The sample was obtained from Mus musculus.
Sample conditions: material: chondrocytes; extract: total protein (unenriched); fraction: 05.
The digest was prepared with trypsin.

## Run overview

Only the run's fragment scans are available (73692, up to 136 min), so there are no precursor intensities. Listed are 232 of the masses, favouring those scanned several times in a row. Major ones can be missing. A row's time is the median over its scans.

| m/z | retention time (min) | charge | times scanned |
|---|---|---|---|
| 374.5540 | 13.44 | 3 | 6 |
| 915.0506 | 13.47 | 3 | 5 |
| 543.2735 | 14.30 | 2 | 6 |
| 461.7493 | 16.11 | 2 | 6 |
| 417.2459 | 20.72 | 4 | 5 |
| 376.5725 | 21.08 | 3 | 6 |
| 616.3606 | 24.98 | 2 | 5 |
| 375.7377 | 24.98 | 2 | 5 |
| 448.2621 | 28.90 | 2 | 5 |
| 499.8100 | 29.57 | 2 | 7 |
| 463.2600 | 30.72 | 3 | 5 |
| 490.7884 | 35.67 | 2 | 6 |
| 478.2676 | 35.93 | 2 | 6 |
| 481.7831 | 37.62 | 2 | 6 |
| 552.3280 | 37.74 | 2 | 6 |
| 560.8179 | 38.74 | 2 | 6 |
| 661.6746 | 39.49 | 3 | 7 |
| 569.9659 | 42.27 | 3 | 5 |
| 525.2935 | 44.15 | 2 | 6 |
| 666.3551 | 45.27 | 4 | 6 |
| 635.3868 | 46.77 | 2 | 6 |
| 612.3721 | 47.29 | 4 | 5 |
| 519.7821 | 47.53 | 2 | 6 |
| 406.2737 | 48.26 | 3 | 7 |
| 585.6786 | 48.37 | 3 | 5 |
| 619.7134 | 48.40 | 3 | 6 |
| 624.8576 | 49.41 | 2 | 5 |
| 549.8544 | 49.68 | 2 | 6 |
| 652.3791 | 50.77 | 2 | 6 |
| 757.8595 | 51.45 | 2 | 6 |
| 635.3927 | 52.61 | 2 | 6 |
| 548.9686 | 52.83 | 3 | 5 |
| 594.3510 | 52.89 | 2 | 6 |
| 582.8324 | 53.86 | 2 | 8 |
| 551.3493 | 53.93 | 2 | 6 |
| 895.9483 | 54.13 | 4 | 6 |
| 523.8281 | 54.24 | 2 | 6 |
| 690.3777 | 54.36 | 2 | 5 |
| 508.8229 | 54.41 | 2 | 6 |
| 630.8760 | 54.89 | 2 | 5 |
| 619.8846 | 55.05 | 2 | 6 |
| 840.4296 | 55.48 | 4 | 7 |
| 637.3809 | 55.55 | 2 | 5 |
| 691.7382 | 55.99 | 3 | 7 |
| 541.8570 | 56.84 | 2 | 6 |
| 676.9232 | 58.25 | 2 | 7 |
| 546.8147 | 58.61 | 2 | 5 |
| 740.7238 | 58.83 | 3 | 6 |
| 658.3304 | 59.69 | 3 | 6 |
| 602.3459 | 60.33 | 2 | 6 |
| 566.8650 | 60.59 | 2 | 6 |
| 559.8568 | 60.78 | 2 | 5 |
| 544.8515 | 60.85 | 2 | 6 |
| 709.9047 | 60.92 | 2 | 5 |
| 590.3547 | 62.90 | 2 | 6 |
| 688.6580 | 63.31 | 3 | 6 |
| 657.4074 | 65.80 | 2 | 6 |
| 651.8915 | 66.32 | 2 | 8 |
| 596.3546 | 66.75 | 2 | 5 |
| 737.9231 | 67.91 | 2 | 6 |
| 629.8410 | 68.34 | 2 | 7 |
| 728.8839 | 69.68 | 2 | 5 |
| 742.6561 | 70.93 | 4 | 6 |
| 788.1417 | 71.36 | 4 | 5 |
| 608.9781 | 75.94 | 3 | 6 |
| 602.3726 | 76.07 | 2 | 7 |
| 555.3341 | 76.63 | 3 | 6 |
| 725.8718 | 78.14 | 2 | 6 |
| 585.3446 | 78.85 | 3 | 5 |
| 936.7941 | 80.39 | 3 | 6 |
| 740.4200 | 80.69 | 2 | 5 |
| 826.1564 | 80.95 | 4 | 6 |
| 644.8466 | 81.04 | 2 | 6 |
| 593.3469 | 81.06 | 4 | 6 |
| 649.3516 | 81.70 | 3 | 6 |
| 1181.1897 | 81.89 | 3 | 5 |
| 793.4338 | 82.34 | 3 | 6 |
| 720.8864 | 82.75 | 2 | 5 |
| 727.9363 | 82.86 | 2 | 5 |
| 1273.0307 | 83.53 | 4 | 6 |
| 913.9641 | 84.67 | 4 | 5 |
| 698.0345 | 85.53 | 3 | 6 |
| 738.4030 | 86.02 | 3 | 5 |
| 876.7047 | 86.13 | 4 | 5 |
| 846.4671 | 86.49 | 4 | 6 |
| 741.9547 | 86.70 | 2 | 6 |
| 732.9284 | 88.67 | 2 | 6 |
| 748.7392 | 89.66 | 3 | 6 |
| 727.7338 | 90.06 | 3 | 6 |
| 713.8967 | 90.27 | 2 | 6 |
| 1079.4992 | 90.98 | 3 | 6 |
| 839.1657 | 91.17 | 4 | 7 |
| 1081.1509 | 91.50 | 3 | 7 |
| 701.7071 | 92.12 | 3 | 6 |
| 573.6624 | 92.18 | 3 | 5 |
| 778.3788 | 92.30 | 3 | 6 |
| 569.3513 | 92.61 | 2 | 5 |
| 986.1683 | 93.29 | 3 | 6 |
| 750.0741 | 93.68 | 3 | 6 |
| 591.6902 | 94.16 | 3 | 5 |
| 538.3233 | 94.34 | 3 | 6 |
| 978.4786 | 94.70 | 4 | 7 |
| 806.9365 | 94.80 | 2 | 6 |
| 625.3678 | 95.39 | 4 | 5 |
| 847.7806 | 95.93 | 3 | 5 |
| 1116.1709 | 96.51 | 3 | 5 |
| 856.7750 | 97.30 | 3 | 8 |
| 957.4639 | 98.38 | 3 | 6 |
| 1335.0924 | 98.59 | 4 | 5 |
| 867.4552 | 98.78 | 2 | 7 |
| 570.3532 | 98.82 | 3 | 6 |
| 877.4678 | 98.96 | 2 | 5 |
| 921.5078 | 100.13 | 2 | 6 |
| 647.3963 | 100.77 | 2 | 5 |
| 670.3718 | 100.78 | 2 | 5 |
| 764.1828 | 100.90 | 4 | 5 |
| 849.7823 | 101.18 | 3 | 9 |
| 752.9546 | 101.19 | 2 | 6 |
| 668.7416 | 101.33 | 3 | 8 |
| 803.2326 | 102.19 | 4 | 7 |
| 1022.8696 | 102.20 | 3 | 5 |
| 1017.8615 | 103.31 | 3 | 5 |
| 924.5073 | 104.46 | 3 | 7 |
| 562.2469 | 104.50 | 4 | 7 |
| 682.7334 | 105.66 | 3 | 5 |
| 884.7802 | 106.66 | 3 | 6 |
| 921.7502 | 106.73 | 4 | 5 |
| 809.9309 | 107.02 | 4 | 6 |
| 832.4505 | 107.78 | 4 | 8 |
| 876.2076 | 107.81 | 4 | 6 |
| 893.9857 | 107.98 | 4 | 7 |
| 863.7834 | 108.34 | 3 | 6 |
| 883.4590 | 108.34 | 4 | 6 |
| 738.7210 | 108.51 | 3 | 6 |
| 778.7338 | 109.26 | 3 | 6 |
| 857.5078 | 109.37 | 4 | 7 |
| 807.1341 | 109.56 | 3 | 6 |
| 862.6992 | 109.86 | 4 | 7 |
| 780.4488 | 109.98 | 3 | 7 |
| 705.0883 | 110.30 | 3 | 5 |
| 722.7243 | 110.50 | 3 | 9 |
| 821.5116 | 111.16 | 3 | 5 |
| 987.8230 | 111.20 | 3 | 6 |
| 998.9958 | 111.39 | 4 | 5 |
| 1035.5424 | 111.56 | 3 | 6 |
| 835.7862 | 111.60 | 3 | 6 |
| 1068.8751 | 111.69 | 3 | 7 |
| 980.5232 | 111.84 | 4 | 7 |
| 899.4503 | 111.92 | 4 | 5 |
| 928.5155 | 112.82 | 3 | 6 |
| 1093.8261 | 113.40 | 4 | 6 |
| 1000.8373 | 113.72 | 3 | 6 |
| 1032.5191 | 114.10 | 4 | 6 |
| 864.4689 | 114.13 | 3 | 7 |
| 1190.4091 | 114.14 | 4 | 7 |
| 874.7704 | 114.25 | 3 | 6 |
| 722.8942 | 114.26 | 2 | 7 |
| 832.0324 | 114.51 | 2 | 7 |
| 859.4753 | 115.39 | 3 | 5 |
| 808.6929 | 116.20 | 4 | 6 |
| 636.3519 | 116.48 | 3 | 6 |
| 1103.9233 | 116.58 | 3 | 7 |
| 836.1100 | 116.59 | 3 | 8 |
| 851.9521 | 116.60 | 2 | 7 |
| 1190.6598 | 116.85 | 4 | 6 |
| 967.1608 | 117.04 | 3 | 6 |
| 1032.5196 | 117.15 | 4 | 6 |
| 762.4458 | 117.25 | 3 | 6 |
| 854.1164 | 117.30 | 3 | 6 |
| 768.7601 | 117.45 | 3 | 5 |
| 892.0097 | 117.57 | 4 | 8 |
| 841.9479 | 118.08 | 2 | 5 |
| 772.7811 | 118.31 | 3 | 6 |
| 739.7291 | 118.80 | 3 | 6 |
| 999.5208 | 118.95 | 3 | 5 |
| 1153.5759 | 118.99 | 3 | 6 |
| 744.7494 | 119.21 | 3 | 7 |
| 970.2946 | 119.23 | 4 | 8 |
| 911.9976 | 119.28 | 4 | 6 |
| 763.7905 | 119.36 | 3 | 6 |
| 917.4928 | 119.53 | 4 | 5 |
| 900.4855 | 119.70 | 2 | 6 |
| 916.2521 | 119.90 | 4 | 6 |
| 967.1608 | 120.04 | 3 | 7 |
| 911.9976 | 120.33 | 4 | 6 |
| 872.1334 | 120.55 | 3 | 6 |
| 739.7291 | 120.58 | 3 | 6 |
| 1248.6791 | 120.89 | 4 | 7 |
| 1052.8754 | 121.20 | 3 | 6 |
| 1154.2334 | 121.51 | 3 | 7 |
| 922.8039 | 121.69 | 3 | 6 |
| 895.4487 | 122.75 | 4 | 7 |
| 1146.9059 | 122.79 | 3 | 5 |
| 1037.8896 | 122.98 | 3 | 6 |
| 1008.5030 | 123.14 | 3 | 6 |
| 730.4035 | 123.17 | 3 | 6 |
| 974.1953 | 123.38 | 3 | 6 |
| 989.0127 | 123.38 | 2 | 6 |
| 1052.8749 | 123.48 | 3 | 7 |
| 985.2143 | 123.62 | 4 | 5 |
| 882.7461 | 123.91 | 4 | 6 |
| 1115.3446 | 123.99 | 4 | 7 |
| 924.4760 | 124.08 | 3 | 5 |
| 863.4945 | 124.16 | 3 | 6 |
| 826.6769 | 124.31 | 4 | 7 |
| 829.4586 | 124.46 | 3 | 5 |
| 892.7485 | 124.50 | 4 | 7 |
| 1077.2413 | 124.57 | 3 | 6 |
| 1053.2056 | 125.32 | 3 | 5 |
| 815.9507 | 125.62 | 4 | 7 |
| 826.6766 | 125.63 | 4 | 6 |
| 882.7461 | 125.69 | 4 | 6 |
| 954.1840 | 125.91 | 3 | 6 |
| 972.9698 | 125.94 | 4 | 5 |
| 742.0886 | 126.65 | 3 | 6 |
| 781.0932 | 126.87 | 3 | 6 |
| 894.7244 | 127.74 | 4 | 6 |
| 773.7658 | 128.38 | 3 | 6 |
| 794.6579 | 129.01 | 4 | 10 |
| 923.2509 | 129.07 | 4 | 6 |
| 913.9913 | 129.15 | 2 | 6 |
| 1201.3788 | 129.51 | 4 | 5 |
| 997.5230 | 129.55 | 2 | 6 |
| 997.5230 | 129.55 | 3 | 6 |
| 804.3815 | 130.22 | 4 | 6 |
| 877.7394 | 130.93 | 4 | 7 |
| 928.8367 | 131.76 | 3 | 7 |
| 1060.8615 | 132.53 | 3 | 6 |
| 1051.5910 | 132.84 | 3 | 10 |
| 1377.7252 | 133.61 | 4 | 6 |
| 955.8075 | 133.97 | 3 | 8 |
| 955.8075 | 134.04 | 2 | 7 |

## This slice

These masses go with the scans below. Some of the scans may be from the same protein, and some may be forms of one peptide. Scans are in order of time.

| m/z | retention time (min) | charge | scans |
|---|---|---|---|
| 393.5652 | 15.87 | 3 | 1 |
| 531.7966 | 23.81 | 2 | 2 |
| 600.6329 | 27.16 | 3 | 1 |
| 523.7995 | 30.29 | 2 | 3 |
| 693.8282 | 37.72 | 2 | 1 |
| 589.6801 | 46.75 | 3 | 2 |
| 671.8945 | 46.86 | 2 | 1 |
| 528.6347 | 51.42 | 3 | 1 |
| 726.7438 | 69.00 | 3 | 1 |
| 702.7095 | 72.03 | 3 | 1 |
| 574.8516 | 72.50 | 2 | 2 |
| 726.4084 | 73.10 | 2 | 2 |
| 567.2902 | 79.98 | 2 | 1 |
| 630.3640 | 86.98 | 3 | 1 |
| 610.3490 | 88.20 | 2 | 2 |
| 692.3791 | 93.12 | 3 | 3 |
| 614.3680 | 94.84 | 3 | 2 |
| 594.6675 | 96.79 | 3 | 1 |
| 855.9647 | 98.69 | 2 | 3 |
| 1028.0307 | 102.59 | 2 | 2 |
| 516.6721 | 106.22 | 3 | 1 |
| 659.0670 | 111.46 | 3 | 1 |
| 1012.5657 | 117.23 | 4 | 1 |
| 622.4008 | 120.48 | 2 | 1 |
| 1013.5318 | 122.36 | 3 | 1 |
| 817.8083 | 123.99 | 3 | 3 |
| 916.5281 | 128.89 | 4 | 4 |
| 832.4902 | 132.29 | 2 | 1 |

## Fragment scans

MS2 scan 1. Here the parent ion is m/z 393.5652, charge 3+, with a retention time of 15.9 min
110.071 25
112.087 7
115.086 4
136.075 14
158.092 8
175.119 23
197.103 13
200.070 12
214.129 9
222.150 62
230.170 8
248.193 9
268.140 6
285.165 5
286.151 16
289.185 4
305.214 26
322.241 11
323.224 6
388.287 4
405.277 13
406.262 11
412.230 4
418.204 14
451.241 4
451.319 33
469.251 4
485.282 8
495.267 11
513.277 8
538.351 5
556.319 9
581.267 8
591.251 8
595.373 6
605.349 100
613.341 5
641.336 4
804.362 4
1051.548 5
Identified fragments: y1 +K(+304.21) at 451.32 | y2 +S at 538.35 | y3 +G at 595.37 | b2 +GR at 214.13 | b4 +PT at 412.23 | b5 +T at 513.28 | b7 +AG at 641.34 | y3-H2O^2 at 289.19 | b2-NH3 at 197.10 | b5-H2O at 495.27 | a5 at 485.28 | a7 at 613.34 | immonium R-NH3 at 112.09 | tag ion at 305.21
Ranked matches:
1) GRPTTAGSK(+304.21) [very high]
From: Unconventional myosin-Ie (Myo1e, E9Q634)

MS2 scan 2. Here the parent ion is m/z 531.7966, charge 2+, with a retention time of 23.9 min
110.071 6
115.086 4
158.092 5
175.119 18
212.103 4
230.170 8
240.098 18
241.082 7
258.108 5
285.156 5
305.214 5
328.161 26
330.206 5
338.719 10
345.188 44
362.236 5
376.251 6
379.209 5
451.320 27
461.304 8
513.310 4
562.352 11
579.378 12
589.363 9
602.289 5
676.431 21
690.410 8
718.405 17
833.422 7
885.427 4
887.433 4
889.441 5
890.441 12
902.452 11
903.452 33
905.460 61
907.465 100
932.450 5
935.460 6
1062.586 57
Identified fragments: y1 +R at 175.12 | y3 +P(+15.99)G at 345.19 | y6 +AGE at 602.29 | b1 +(+304.21)-G at 362.24 | b2 +V at 461.30 | b4 +AG at 589.36 | b5 +E at 718.41 | y1-NH3 at 158.09 | y3-NH3 at 328.16 | a5 at 690.41 | parent at 1062.59 | int. AGE-H2O at 240.10 | int. AGE at 258.11 | tag ion at 305.21
Ranked matches:
1) (+304.21)-GVAGEP(+15.99)GR [moderate]
From: Collagen alpha-1(III) chain (Col3a1, P08121), if the peptide is right

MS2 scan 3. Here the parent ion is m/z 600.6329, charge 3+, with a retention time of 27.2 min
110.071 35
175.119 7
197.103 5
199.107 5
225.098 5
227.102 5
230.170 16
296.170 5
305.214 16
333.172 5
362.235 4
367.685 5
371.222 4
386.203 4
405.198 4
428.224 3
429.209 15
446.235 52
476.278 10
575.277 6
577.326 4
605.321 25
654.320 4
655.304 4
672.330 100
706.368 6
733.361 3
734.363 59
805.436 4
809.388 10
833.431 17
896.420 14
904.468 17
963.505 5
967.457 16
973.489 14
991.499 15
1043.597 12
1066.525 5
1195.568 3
Identified fragments: y1 +R at 175.12 | y4 +PSS at 446.24 | y5 +E at 575.28 | y6 +P at 672.33 | y7 +H at 809.39 | y7^2 at 405.20 | y8 +S at 896.42 | y9 +A at 967.46 | y10 +V at 1066.53 | y11 +E at 1195.57 | b1 +(+304.21)-G at 362.24 | b2 +N at 476.28 | b3 +E at 605.32 | b4 +E at 734.36 | b5 +V at 833.43 | b6 +A at 904.47 | b7 +S at 991.50 | y4-H2O at 428.22 | y4-NH3 at 429.21 | y6-H2O at 654.32 | y6-NH3 at 655.30 | b7-H2O at 973.49 | a3 at 577.33 | a4 at 706.37 | a5 at 805.44 | a7 at 963.51 | int. SH-CO at 197.10 | int. PE-CO at 199.11 | int. SH at 225.10 | int. PE at 227.10 | immonium H at 110.07 | tag ion at 305.21
Ranked matches:
1) (+304.21)-GNEEVASHPEPSSR [very high]
From: Ribosomal biogenesis protein LAS1L (Las1l, A2BE28)

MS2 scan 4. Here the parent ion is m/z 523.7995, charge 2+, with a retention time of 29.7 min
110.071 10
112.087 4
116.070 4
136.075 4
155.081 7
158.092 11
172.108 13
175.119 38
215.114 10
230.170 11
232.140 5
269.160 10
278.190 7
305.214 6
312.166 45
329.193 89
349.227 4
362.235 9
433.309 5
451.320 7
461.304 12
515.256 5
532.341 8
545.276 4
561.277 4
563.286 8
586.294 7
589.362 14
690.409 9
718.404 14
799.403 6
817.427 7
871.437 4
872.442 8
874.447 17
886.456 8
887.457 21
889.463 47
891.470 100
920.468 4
Identified fragments: y1 +R at 175.12 | y2 +G at 232.14 | y3 +P at 329.19 | y5 +GE at 515.26 | y6 +A at 586.29 | b1 +(+304.21)-G at 362.24 | b2 +V at 461.30 | b3 +A at 532.34 | b4 +G at 589.36 | b5 +E at 718.40 | y1-NH3 at 158.09 | y2-NH3 at 215.11 | y3-NH3 at 312.17 | a2 at 433.31 | a5 at 690.41 | int. PG at 155.08 | immonium R-NH3 at 112.09 | tag ion at 305.21
Ranked matches:
1) (+304.21)-GVAGEPGR [very high]
From: Collagen alpha-1(III) chain (Col3a1, P08121)

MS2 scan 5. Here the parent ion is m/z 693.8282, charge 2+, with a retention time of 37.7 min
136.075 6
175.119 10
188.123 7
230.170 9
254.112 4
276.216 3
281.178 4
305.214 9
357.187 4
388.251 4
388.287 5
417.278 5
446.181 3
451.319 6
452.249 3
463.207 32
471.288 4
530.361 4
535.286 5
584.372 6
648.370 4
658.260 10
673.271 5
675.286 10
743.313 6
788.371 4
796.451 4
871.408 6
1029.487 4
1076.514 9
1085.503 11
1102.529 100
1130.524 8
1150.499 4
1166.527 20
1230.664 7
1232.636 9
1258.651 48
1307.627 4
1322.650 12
Identified fragments: y1 +R at 175.12 | y3 +C(+57.02)Q at 463.21 | y5 +PD at 675.29 | y6 +I at 788.37 | b1 +(+304.21)-M(+15.99) at 452.25 | y3-NH3 at 446.18 | y5-NH3 at 658.26 | y7-CH4SO at 871.41 | b2-CH4SO at 535.29 | b3-CH4SO at 648.37 | tag ion at 305.21
Ranked matches:
1) (+304.21)-M(+15.99)M(+15.99)IPDC(+57.02)QR [very high]
From: Tubulin-specific chaperone A (Tbca, P48428)

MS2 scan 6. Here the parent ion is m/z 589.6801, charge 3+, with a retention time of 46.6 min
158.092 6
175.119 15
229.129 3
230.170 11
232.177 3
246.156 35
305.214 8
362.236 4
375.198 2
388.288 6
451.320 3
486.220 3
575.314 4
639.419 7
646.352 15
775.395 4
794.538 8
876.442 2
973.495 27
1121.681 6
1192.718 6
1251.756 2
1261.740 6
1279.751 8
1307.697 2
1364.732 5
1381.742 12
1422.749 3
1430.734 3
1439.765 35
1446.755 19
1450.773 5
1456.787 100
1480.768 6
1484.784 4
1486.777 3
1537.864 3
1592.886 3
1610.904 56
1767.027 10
Identified fragments: y1 +R at 175.12 | y2 +A at 246.16 | y3 +E at 375.20 | y5 +SI at 575.31 | y6 +A at 646.35 | y7 +E at 775.40 | y8 +T at 876.44 | y9 +P at 973.50 | b1 +(+304.21)-G at 362.24 | b2 +K(+304.21) at 794.54 | b5 +PTE at 1121.68 | b6 +A at 1192.72 | b7 +S at 1279.75 | y1-NH3 at 158.09 | y2-NH3 at 229.13 | b7-H2O at 1261.74 | a7 at 1251.76 | parent at 1767.03 | int. PTEAS at 486.22 | tag ion at 305.21
Ranked matches:
1) (+304.21)-GK(+304.21)PTEASIEAR [very high]
From: Protein SDA1 homolog (Sdad1, Q80UZ2)

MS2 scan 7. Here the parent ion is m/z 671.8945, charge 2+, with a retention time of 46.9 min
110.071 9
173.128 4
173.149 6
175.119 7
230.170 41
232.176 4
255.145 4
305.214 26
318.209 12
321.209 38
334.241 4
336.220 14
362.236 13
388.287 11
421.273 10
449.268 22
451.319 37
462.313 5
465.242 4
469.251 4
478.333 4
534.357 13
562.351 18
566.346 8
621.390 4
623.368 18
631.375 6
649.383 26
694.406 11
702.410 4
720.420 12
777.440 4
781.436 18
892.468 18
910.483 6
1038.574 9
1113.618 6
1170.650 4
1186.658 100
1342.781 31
Identified fragments: y1 +K(+304.21) at 451.32 | y2 +D at 566.35 | y3 +G at 623.37 | y4 +A at 694.41 | y5 +S at 781.44 | b1 +(+304.21)-G at 362.24 | b2 +S at 449.27 | b3 +L at 562.35 | b4 +S at 649.38 | b5 +A at 720.42 | b6 +G at 777.44 | b7 +D at 892.47 | b4-H2O at 631.38 | b5-H2O at 702.41 | a1 at 334.24 | a2 at 421.27 | a3 at 534.36 | a4 at 621.39 | parent at 1342.78 | tag ion at 305.21
Ranked matches:
1) (+304.21)-GSLSAGDK(+304.21) [very high]
From: Prostacyclin synthase (Ptgis, O35074)

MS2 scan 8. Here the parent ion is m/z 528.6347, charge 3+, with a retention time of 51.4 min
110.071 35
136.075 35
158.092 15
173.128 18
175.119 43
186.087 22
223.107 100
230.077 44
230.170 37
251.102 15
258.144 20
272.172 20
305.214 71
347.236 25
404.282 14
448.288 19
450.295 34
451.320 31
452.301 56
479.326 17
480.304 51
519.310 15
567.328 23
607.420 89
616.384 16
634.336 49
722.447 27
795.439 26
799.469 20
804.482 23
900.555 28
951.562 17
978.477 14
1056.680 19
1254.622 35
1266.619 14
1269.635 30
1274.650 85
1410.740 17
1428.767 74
Identified fragments: y1 +R at 175.12 | y2 +K(+304.21) at 607.42 | y3 +D at 722.45 | b1 +(+304.21)-V at 404.28 | b2 +D at 519.31 | b3 +D at 634.34 | y1-NH3 at 158.09 | tag ion at 305.21
Ranked matches:
1) (+304.21)-VDDIDDK(+304.21)R [very high]
From: Unconventional myosin-Ie (Myo1e, E9Q634)

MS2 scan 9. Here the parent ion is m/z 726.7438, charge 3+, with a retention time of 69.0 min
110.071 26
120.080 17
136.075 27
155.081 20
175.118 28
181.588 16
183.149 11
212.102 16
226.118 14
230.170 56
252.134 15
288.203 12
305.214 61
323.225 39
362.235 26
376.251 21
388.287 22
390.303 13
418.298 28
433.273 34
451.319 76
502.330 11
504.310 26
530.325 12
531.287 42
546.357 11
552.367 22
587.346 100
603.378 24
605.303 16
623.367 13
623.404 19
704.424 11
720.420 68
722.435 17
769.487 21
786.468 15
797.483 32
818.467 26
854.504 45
Identified fragments: y1 +K(+304.21) at 451.32 | y3 +GD at 623.37 | y4 +P at 720.42 | b1 +(+304.21)-G at 362.24 | b3 +PA at 530.33 | b4 +G at 587.35 | b6 +PI at 797.48 | b7 +G at 854.50 | a3 at 502.33 | a6 at 769.49 | int. PAG at 226.12 | int. GPP at 252.13 | tag ion at 305.21
Ranked matches:
1) (+304.21)-GPAGPIGPPGPAGQPGDK(+304.21) [high]
From: Collagen alpha-1(III) chain (Col3a1, P08121)

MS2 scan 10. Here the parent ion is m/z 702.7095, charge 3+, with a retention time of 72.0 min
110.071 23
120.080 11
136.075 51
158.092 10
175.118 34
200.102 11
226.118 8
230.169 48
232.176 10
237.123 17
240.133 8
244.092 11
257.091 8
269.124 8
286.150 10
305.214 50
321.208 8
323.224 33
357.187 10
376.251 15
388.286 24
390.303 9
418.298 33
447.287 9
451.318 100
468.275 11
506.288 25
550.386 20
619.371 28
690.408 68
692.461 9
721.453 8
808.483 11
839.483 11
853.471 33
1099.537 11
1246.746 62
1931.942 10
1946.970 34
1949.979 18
Identified fragments: y1 +K(+304.21) at 451.32 | y2 +V at 550.39 | y4 +GN at 721.45 | y5 +S at 808.48 | b2 +(+304.21)-NS at 506.29 | b3 +I at 619.37 | b4 +A at 690.41 | b5 +Y at 853.47 | b7 +MD at 1099.54 | immonium Y at 136.08 | tag ion at 305.21
Ranked matches:
1) (+304.21)-NSIAYMDQASGNVK(+304.21) [very high]
From: Collagen alpha-1(III) chain (Col3a1, P08121)

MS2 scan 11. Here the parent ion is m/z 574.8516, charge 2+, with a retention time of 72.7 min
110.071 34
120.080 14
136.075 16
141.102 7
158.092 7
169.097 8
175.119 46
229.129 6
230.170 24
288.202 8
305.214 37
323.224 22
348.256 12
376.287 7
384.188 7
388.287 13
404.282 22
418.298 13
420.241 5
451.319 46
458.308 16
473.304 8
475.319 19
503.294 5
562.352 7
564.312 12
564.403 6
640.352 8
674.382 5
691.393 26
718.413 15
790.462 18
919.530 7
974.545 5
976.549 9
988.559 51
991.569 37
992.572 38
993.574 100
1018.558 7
Identified fragments: y1 +R at 175.12 | y4 +VLA at 458.31 | y6 +SE at 674.38 | b2 +(+304.21)-GI at 475.32 | b3 +S at 562.35 | b4 +E at 691.39 | b5 +V at 790.46 | y1-NH3 at 158.09 | y2-NH3 at 229.13 | tag ion at 305.21
Ranked matches:
1) (+304.21)-GISEVLAR [very high]
From: Mitofusin-2 (Mfn2, Q80U63)

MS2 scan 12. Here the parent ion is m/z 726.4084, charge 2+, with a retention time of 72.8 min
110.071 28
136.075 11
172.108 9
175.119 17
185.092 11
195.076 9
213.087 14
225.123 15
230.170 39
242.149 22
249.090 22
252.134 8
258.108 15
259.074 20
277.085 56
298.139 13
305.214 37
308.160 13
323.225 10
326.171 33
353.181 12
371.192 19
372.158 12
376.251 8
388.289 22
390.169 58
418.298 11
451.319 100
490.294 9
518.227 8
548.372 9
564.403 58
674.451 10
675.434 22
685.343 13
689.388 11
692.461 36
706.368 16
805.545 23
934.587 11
Identified fragments: y1 +K(+304.21) at 451.32 | y2 +L at 564.40 | y3 +Q at 692.46 | y4 +I at 805.55 | y5 +E at 934.59 | b2 +M(+15.99)E at 277.09 | b3 +I at 390.17 | b4 +Q at 518.23 | y3-H2O at 674.45 | y3-NH3 at 675.43 | b2-CH4SO at 213.09 | b2-H2O at 259.07 | b3-CH4SO at 326.17 | b3-H2O at 372.16 | a2 at 249.09 | int. IQ at 242.15 | int. QE at 258.11 | int. EIQ-H2O at 353.18 | int. EIQ at 371.19 | tag ion at 305.21
Ranked matches:
1) M(+15.99)EIQEIQLK(+304.21) [moderate]
2) M(+15.99)ELQEIQLK(+304.21) [very low]
From: Tropomyosin 1, alpha (Tpm1, Q8BP43) (or a close relative)

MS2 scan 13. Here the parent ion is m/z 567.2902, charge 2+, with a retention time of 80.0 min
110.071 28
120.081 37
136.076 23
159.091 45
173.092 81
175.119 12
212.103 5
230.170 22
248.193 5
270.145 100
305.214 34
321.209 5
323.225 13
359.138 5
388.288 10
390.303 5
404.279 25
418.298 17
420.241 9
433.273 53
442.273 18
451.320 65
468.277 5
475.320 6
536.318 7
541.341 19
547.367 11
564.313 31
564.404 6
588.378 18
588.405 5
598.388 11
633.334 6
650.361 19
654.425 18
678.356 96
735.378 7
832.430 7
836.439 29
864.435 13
Identified fragments: y2 +PG at 173.09 | y3 +P at 270.15 | b1 +(+304.21)-Q at 433.27 | b2 +M at 564.31 | b3 +N at 678.36 | b4 +W at 864.44 | a2 at 536.32 | a3 at 650.36 | a4 at 836.44 | immonium W at 159.09 | tag ion at 305.21
Ranked matches:
1) (+304.21)-QMNWPPG [high]
From: Adenosine 5'-monophosphoramidase HINT1 (Hint1, P70349)

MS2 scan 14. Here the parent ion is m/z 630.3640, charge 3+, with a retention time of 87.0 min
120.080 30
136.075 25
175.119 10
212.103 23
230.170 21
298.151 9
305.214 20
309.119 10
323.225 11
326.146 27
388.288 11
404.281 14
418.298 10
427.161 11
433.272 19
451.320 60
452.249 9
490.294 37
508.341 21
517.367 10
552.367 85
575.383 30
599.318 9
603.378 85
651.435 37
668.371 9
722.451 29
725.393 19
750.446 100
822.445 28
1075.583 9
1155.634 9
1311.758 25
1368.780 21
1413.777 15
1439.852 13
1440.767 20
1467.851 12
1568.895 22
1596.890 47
Identified fragments: y1 +K(+304.21) at 451.32 | y2 +T at 552.37 | y3 +V at 651.44 | b1 +(+304.21)-Q at 433.27 | b2 +G at 490.29 | b3 +L at 603.38 | b4 +F at 750.45 | b7 +PNN at 1075.58 | a3 at 575.38 | a4 at 722.45 | int. PN at 212.10 | int. PNN at 326.15 | immonium F at 120.08 | immonium Y at 136.08 | tag ion at 305.21
Ranked matches:
1) (+304.21)-QGLFPNNYVTK(+304.21) [very high]
From: Unconventional myosin-Ie (Myo1e, E9Q634)

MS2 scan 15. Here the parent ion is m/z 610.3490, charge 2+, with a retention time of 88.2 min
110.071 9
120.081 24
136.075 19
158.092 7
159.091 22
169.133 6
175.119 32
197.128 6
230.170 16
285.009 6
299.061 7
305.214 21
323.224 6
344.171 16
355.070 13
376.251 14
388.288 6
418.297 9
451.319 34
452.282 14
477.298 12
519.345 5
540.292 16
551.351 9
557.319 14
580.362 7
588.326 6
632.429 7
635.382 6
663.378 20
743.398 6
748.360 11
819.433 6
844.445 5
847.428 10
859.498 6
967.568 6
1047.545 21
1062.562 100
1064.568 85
Identified fragments: y1 +R at 175.12 | y4 +PVW at 557.32 | y5 +W at 743.40 | y6 +T at 844.45 | b1 +(+304.21)-A at 376.25 | b2 +T at 477.30 | b3 +W at 663.38 | b5 +PV at 859.50 | y1-NH3 at 158.09 | y2-NH3 at 344.17 | y4-NH3 at 540.29 | a3 at 635.38 | immonium W at 159.09 | tag ion at 305.21
Ranked matches:
1) (+304.21)-ATWPVWR [very high]
From: Unconventional myosin-Ie (Myo1e, E9Q634)

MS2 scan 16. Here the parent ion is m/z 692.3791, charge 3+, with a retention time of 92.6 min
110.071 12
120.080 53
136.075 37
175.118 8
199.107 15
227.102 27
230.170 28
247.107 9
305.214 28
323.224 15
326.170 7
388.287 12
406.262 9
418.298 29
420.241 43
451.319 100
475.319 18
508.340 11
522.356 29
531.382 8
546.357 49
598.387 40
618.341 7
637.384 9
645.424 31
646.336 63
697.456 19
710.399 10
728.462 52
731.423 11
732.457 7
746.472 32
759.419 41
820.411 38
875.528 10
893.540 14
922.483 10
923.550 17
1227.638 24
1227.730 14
Identified fragments: y1 +K(+304.21) at 451.32 | y2 +F at 598.39 | y3 +V at 697.46 | y5 +PE at 923.55 | b1 +(+304.21)-D at 420.24 | b3 +PE at 646.34 | b4 +I at 759.42 | b5 +Y at 922.48 | a3 at 618.34 | a4 at 731.42 | int. PE-CO at 199.11 | int. PE at 227.10 | int. PEV at 326.17 | immonium F at 120.08 | immonium Y at 136.08 | tag ion at 305.21
Ranked matches:
1) (+304.21)-DPEIYTEPEVFK(+304.21) [very high]
From: Prostacyclin synthase (Ptgis, O35074)

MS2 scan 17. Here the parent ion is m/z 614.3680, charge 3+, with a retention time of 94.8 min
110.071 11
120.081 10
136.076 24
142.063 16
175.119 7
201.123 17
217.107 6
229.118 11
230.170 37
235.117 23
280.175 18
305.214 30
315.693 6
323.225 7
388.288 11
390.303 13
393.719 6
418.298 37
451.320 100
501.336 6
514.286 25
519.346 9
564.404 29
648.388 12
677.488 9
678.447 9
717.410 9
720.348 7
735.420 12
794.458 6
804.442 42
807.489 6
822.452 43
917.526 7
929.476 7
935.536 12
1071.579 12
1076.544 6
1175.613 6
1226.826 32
Identified fragments: y1 +K(+304.21) at 451.32 | y2 +L at 564.40 | y3 +N at 678.45 | y4 +E at 807.49 | b1 +(+304.21)-I at 418.30 | b2 +T at 519.35 | b3 +E at 648.39 | b4 +S at 735.42 | b5 +S at 822.45 | b6 +I at 935.54 | b2-H2O at 501.34 | b4-H2O at 717.41 | b5-H2O at 804.44 | b6-H2O at 917.53 | a1 at 390.30 | a5 at 794.46 | int. SI at 201.12 | int. VE at 229.12 | tag ion at 305.21
Ranked matches:
1) (+304.21)-ITESSIVENLK(+304.21) [very high]
From: Unconventional myosin-Ie (Myo1e, E9Q634)

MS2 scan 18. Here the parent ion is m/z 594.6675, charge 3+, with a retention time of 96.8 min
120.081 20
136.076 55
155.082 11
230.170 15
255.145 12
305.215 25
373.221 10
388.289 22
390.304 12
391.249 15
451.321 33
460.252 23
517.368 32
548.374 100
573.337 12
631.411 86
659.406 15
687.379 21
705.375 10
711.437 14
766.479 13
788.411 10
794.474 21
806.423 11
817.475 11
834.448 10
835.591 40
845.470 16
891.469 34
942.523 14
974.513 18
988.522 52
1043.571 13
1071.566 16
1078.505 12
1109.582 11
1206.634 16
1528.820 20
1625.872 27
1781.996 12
Identified fragments: y3 +TPR at 373.22 | y4 +S at 460.25 | y5 +I at 573.34 | y6 +N at 687.38 | y7 +F at 834.45 | y8 +G at 891.47 | y9 +P at 988.52 | b2 +(+304.21)-LV at 517.37 | b3 +N at 631.41 | b4 +Y at 794.47 | y2-NH3 at 255.15 | a1 at 390.30 | a4 at 766.48 | parent at 1782.00 | int. PG at 155.08 | immonium F at 120.08 | immonium Y at 136.08 | tag ion at 305.22
Ranked matches:
1) (+304.21)-LVNYPGFNISTPR [very high]
From: Zinc finger CCHC domain-containing protein 8 (Zcchc8, Q9CYA6)

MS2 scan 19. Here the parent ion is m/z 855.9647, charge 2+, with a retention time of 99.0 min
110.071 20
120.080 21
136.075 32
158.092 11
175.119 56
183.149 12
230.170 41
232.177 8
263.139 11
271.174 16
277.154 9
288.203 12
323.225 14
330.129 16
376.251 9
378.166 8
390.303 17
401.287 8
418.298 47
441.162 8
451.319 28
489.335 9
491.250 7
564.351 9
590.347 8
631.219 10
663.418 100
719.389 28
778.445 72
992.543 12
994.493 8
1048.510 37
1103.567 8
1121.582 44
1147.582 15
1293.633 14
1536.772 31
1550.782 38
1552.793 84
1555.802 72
Identified fragments: y1 +R at 175.12 | y2 +I at 288.20 | y3 +L at 401.29 | y4 +Y at 564.35 | y5 +V at 663.42 | y6 +D at 778.45 | y8 +VD at 992.54 | y9 +E at 1121.58 | y11 +GD at 1293.63 | b1 +(+304.21)-L at 418.30 | b3 +GD at 590.35 | b4 +E at 719.39 | b7 +VDD at 1048.51 | b8 +V at 1147.58 | y1-NH3 at 158.09 | y2-NH3 at 271.17 | y9-H2O at 1103.57 | a1 at 390.30 | int. VY at 263.14 | int. YL at 277.15 | int. VDD at 330.13 | int. DVY at 378.17 | int. DVYL at 491.25 | immonium Y at 136.08
Ranked matches:
1) (+304.21)-LGDEVDDVYLIR [very high]
From: G-rich sequence factor 1 (Grsf1, Q8C5Q4)

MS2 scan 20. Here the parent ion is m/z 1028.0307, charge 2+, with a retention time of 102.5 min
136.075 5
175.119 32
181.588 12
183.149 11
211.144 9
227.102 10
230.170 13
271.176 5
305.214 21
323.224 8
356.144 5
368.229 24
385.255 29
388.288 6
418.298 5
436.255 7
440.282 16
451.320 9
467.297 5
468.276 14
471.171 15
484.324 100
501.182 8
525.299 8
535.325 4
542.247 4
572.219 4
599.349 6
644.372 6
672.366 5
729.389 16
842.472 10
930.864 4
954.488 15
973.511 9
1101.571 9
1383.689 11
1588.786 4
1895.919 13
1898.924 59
Identified fragments: y1 +R at 175.12 | y3 +PI at 385.26 | y4 +V at 484.32 | y5 +D at 599.35 | y8 +PEE at 954.49 | y12 at 1383.69 | b1 +(+304.21)-Y at 468.28 | b2 +G at 525.30 | b3 +F at 672.37 | b4 +G at 729.39 | b5 +L at 842.47 | b6 +M at 973.51 | b7 +Q at 1101.57 | y2-NH3 at 271.18 | y3-NH3 at 368.23 | y4-NH3 at 467.30 | a1 at 440.28 | a3 at 644.37 | int. PI-CO at 183.15 | int. PI at 211.14 | int. PE at 227.10 | int. PEE at 356.14 | int. PEED at 471.17 | immonium Y at 136.08 | tag ion at 305.21
Ranked matches:
1) (+304.21)-YGFGLMQPEEDVPIR [very high]
From: Prostacyclin synthase (Ptgis, O35074)

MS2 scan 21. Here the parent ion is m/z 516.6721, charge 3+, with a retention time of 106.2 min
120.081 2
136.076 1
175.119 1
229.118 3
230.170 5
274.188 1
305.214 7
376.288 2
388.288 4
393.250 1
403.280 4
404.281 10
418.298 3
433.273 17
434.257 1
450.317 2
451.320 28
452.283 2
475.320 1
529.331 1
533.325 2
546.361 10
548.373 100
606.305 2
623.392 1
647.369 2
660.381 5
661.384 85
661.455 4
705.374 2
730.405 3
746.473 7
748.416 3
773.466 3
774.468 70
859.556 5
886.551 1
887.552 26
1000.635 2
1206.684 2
Identified fragments: y1 +K(+304.21) at 451.32 | y2 +P at 548.37 | y3 +L at 661.46 | b1 +(+304.21)-Q at 433.27 | b2 +L at 546.36 | b3 +D at 661.38 | b4 +L at 774.47 | b5 +L at 887.55 | b6 +L at 1000.64 | b2-NH3 at 529.33 | a4 at 746.47 | a5 at 859.56 | int. LD at 229.12 | tag ion at 305.21
Ranked matches:
1) (+304.21)-QLDLLLPK(+304.21) [very high]
From: Prostacyclin synthase (Ptgis, O35074)

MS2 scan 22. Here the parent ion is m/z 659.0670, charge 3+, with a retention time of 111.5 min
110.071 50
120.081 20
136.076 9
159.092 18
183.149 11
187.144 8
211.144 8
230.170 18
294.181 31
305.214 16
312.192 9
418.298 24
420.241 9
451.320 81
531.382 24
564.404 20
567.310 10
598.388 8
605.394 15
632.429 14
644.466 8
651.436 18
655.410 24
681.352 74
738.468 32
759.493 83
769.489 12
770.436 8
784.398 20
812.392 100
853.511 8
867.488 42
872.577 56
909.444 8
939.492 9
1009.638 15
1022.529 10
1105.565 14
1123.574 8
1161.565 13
Identified fragments: y1 +K(+304.21) at 451.32 | y2 +F at 598.39 | y3 +G at 655.41 | y4 +D at 770.44 | y5 +P at 867.49 | b1 +(+304.21)-L at 418.30 | b2 +L at 531.38 | b3 +I at 644.47 | b4 +D at 759.49 | b5 +I at 872.58 | b6 +H at 1009.64 | immonium H at 110.07 | immonium F at 120.08 | tag ion at 305.21
Ranked matches:
1) (+304.21)-LLIDIHVPDGFK(+304.21) [very high]
From: Nik-related protein kinase (Nrk, Q9R0G8)
Likely also present: (+304.21)-DFNMPLTISSLK(+304.21) (3+, m/z 658.71): y2 at 564.40 | b2 at 567.31 | y3 at 651.44 | b3 at 681.35 | y4 at 738.47 | b4 at 812.39 | b5 at 909.44 | b6 at 1022.53 | b7 at 1123.57

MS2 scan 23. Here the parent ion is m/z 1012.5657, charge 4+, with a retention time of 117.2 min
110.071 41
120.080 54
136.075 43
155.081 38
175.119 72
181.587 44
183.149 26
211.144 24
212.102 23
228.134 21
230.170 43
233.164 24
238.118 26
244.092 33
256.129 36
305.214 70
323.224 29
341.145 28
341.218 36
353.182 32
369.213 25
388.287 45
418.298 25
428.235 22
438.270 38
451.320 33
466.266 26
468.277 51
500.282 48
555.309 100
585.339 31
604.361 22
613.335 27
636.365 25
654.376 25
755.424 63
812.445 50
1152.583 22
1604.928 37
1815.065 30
Identified fragments: y1 +R at 175.12 | y4 +PLD at 500.28 | y12 at 1604.93 | y14 +PI at 1815.07 | b1 +(+304.21)-Y at 468.28 | b2 +S at 555.31 | b3 +V at 654.38 | b4 +T at 755.42 | b5 +G at 812.45 | b9 at 1152.58 | b3-H2O at 636.37 | int. GP at 155.08 | int. PI-CO at 183.15 | int. PI at 211.14 | int. NP at 212.10 | int. IN at 228.13 | int. TGP-H2O at 238.12 | int. DQ at 244.09 | int. TGP at 256.13 | int. DQP at 341.15 | int. IIN at 341.22 | int. PPTG at 353.18 | int. PTGI at 369.21 | int. IINP at 438.27 | int. PPTGI at 466.27 | int. PPTGIF at 613.34 | immonium F at 120.08 | immonium Y at 136.08 | tag ion at 305.21
Ranked matches:
1) (+304.21)-YSVTGPGADQPPTGIFIINPISGQLSVTK(+304.21)PLDR [high]
From: Cadherin-2 (Cdh2, P15116)

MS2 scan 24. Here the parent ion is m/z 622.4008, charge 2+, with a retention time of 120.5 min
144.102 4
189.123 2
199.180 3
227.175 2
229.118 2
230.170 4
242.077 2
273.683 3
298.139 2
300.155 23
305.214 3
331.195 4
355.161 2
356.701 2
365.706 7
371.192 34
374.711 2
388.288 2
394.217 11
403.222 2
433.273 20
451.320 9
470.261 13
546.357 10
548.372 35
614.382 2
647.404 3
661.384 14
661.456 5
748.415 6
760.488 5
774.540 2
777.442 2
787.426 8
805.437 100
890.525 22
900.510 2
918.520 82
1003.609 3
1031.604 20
Relative to scan 21, the neutral mass is about 304.21 Da lighter. Recurring here: that scan's y1, y2 and y3. Moved by the same mass: scan 21's b4 to 470.26.
Identified fragments: y1 +K(+304.21) at 451.32 | y2 +P at 548.37 | y3 +L at 661.46 | y4 +L at 774.54 | b4 at 470.26 | tag ion at 305.21
Ranked matches:
1) QLDLLLPK(+304.21) [moderate]
From: Prostacyclin synthase (Ptgis, O35074), if the peptide is right

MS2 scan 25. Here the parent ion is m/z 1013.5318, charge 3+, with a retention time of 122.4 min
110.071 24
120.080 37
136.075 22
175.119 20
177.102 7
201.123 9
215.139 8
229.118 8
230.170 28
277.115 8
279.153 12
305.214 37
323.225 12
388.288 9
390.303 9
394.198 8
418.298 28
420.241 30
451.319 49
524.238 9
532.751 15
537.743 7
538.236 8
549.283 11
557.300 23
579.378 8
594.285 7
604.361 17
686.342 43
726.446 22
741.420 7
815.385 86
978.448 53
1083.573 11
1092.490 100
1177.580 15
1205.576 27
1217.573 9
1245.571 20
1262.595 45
Identified fragments: y1 +K(+304.21) at 451.32 | y2 +Q at 579.38 | y3 +F at 726.45 | b1 +(+304.21)-D at 420.24 | b2 +H at 557.30 | b2^2 at 279.15 | b3 +E at 686.34 | b4 +E at 815.39 | b5 +Y at 978.45 | b6 +N at 1092.49 | b7 +I at 1205.58 | b8 +G at 1262.60 | b6-H2O^2 at 537.74 | b6-NH3^2 at 538.24 | b7-H2O^2 at 594.29 | b8-NH3 at 1245.57 | a7 at 1177.58 | int. LD-CO at 201.12 | int. LD at 229.12 | immonium H at 110.07 | immonium F at 120.08 | immonium Y at 136.08 | tag ion at 305.21
Ranked matches:
1) (+304.21)-DHEEYNIGVLDIYGFEIFQK(+304.21) via the M+1 peak [very high]
From: Unconventional myosin-Ie (Myo1e, E9Q634)

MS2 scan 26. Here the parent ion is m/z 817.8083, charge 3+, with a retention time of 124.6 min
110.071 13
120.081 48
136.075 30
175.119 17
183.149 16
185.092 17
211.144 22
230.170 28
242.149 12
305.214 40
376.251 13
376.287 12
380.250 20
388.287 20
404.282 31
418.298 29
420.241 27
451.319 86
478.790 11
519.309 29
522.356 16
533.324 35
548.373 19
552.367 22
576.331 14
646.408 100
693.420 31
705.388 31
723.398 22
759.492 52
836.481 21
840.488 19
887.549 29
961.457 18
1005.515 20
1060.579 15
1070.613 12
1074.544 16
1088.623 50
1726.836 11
Identified fragments: y1 +K(+304.21) at 451.32 | y2 +A at 522.36 | y4 +GN at 693.42 | y5 +F at 840.49 | b1 +(+304.21)-D at 420.24 | b2 +I at 533.32 | b3 +I at 646.41 | b4 +L at 759.49 | b5 +Q at 887.55 | b7 +SN at 1088.62 | b7-H2O at 1070.61 | int. PL-CO at 183.15 | int. PL at 211.14 | int. LQ at 242.15 | immonium F at 120.08 | tag ion at 305.21
Ranked matches:
1) (+304.21)-DIILQSNPLLEAFGNAK(+304.21) [very high]
From: Unconventional myosin-Ie (Myo1e, E9Q634) (or a close relative)

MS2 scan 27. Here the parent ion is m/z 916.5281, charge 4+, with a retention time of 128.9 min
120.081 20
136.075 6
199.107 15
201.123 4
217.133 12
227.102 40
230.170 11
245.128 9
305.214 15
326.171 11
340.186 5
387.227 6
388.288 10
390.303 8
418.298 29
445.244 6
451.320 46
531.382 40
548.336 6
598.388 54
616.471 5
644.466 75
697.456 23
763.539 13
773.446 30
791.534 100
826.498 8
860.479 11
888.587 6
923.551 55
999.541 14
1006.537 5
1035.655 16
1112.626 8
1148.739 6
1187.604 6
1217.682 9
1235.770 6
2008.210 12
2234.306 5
Against scan 16, this peptide measures about 1587.97 Da heavier. Recurring here: that scan's y1, y2, y3 and y5. Shifted by that mass: that scan's b1 to 2008.21 (b12 here), b3 to 2234.31 (b14 here).
Identified fragments: y1 +K(+304.21) at 451.32 | y2 +F at 598.39 | y3 +V at 697.46 | y4 +E at 826.50 | y5 +P at 923.55 | b1 +(+304.21)-L at 418.30 | b2 +L at 531.38 | b3 +L at 644.47 | b4 +F at 791.53 | b5 +P at 888.59 | b6 +F at 1035.66 | b7 +L at 1148.74 | b8 +S at 1235.77 | b12 at 2008.21 | b14 +PE at 2234.31 | a1 at 390.30 | a3 at 616.47 | a4 at 763.54 | int. PE-CO at 199.11 | int. LS at 201.12 | int. FP-CO at 217.13 | int. PE at 227.10 | int. FP at 245.13 | int. PEV at 326.17 | int. PEI at 340.19 | int. PFLS at 445.24 | int. K(+304.21)D at 548.34 | int. PQK(+304.21)D at 773.45 | int. PQK(+304.21)DPE at 999.54 | immonium F at 120.08 | immonium Y at 136.08 | tag ion at 305.21
Ranked matches:
1) (+304.21)-LLLFPFLSPQK(+304.21)DPEIYTEPEVFK(+304.21) [very high]
From: Prostacyclin synthase (Ptgis, O35074)

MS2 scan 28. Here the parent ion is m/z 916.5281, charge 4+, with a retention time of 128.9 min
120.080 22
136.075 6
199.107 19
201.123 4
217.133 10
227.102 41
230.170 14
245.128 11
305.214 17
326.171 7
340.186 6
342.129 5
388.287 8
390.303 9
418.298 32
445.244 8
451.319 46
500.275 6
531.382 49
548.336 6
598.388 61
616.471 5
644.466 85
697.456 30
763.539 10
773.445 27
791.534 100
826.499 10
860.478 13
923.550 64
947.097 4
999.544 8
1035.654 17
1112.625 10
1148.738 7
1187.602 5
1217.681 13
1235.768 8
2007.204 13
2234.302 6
Same precursor as scan 27 and at about the same time. Shared peaks include that scan's b7, b8, b14, y1, y2, y3, y4 and y5.
Identified fragments: y1 +K(+304.21) at 451.32 | y2 +F at 598.39 | y3 +V at 697.46 | y4 +E at 826.50 | y5 +P at 923.55 | b1 +(+304.21)-L at 418.30 | b2 +L at 531.38 | b3 +L at 644.47 | b4 +F at 791.53 | b6 +PF at 1035.65 | b7 +L at 1148.74 | b8 +S at 1235.77 | b11^2 +PQK(+304.21) at 947.10 | b14 +DPE at 2234.30 | a1 at 390.30 | a3 at 616.47 | a4 at 763.54 | int. PE-CO at 199.11 | int. LS at 201.12 | int. FP-CO at 217.13 | int. PE at 227.10 | int. FP at 245.13 | int. PEV at 326.17 | int. PEI at 340.19 | int. DPE at 342.13 | int. PFLS at 445.24 | int. K(+304.21)D at 548.34 | int. PQK(+304.21)D at 773.45 | int. PQK(+304.21)DPE at 999.54 | immonium F at 120.08 | immonium Y at 136.08 | tag ion at 305.21
Ranked matches:
1) (+304.21)-LLLFPFLSPQK(+304.21)DPEIYTEPEVFK(+304.21) [very high]
From: Prostacyclin synthase (Ptgis, O35074)

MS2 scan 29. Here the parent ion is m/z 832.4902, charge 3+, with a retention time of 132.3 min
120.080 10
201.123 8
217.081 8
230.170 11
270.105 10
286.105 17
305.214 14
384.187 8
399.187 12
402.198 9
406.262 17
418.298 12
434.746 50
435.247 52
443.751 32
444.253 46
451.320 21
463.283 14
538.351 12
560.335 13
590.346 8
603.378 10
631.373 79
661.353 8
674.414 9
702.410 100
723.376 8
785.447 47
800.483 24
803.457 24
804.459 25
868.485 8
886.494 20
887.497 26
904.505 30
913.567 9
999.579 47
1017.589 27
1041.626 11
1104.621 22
Identified fragments: y1 +K(+304.21) at 451.32 | y2 +S at 538.35 | b1 +(+304.21)-I at 418.30 | b3 +DG at 590.35 | b5 +PL at 800.48 | b6 +L at 913.57 | b7 +Q at 1041.63 | immonium F at 120.08 | tag ion at 305.21
Ranked matches:
1) (+304.21)-IDGPLLQILFMNNAISK(+304.21) [high]
From: Zinc finger CCHC domain-containing protein 8 (Zcchc8, Q9CYA6)

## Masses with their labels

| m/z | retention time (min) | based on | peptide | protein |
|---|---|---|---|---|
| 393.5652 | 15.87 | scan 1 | GRPTTAGSK(+304.21) | Myo1e |
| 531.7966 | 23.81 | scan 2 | (+304.21)-GVAGEP(+15.99)GR (uncertain) | Col3a1, if the peptide is right |
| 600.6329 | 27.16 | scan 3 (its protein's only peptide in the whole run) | (+304.21)-GNEEVASHPEPSSR | Las1l (rests on one peptide) |
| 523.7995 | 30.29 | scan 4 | (+304.21)-GVAGEPGR | Col3a1 |
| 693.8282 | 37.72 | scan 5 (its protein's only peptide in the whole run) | (+304.21)-M(+15.99)M(+15.99)IPDC(+57.02)QR | Tbca (rests on one peptide) |
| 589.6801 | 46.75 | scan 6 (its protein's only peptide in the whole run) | (+304.21)-GK(+304.21)PTEASIEAR | Sdad1 (rests on one peptide) |
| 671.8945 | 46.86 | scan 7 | (+304.21)-GSLSAGDK(+304.21) | Ptgis |
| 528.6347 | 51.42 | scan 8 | (+304.21)-VDDIDDK(+304.21)R | Myo1e |
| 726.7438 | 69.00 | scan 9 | (+304.21)-GPAGPIGPPGPAGQPGDK(+304.21) | Col3a1 |
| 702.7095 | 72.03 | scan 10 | (+304.21)-NSIAYMDQASGNVK(+304.21) | Col3a1 |
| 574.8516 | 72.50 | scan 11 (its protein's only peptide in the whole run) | (+304.21)-GISEVLAR | Mfn2 (rests on one peptide) |
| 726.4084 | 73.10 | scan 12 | M(+15.99)EIQEIQLK(+304.21) (I or L uncertain) | Tpm1 (or a close relative) |
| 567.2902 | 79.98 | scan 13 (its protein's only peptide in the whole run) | (+304.21)-QMNWPPG | Hint1 (rests on one peptide) |
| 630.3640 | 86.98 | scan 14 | (+304.21)-QGLFPNNYVTK(+304.21) | Myo1e |
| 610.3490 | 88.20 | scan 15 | (+304.21)-ATWPVWR | Myo1e |
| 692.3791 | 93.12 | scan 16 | (+304.21)-DPEIYTEPEVFK(+304.21) | Ptgis |
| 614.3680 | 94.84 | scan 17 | (+304.21)-ITESSIVENLK(+304.21) | Myo1e |
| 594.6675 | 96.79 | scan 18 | (+304.21)-LVNYPGFNISTPR | Zcchc8 |
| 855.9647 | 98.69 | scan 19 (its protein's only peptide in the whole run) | (+304.21)-LGDEVDDVYLIR | Grsf1 (rests on one peptide) |
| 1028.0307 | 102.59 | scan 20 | (+304.21)-YGFGLMQPEEDVPIR | Ptgis |
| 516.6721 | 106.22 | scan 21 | (+304.21)-QLDLLLPK(+304.21) | Ptgis |
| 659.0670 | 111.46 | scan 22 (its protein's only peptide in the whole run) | (+304.21)-LLIDIHVPDGFK(+304.21) | Nrk (rests on one peptide) |
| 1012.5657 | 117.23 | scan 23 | (+304.21)-YSVTGPGADQPPTGIFIINPISGQLSVTK(+304.21)PLDR | Cdh2 |
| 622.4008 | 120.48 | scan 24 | QLDLLLPK(+304.21) (uncertain) | Ptgis, if the peptide is right |
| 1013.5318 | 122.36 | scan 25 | (+304.21)-DHEEYNIGVLDIYGFEIFQK(+304.21) via the M+1 peak | Myo1e |
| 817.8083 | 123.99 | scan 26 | (+304.21)-DIILQSNPLLEAFGNAK(+304.21) | Myo1e (or a close relative) |
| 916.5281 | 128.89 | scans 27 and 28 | (+304.21)-LLLFPFLSPQK(+304.21)DPEIYTEPEVFK(+304.21) | Ptgis |
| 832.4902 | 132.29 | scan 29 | (+304.21)-IDGPLLQILFMNNAISK(+304.21) | Zcchc8 |

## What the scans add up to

- Scans 1, 8, 14, 15, 17, 25 and 26: 7 peptides of Unconventional myosin-Ie (Myo1e, E9Q634). These scans cover residues 30-40, 144-160, 246-253, 378-397, 556-564, 642-648 and 1096-1106 of its 1107 residues. 1 of the peptides could also come from a close relative.
- Scans 4, 9 and 10: 3 peptides of Collagen alpha-1(III) chain (Col3a1, P08121). These scans cover residues 518-525, 761-778 and 1372-1385 of its 1464 residues. Scan 2 may belong here too.
- Scans 7, 16, 20, 21, 27 and 28: 5 peptides of Prostacyclin synthase (Ptgis, O35074). These scans cover residues 210-217, 221-228, 384-406 and 482-496 of its 501 residues. Scan 24 may belong here too.
- Scans 18 and 29: 2 peptides of Zinc finger CCHC domain-containing protein 8 (Zcchc8, Q9CYA6). These scans cover residues 93-109 and 366-378 of its 709 residues.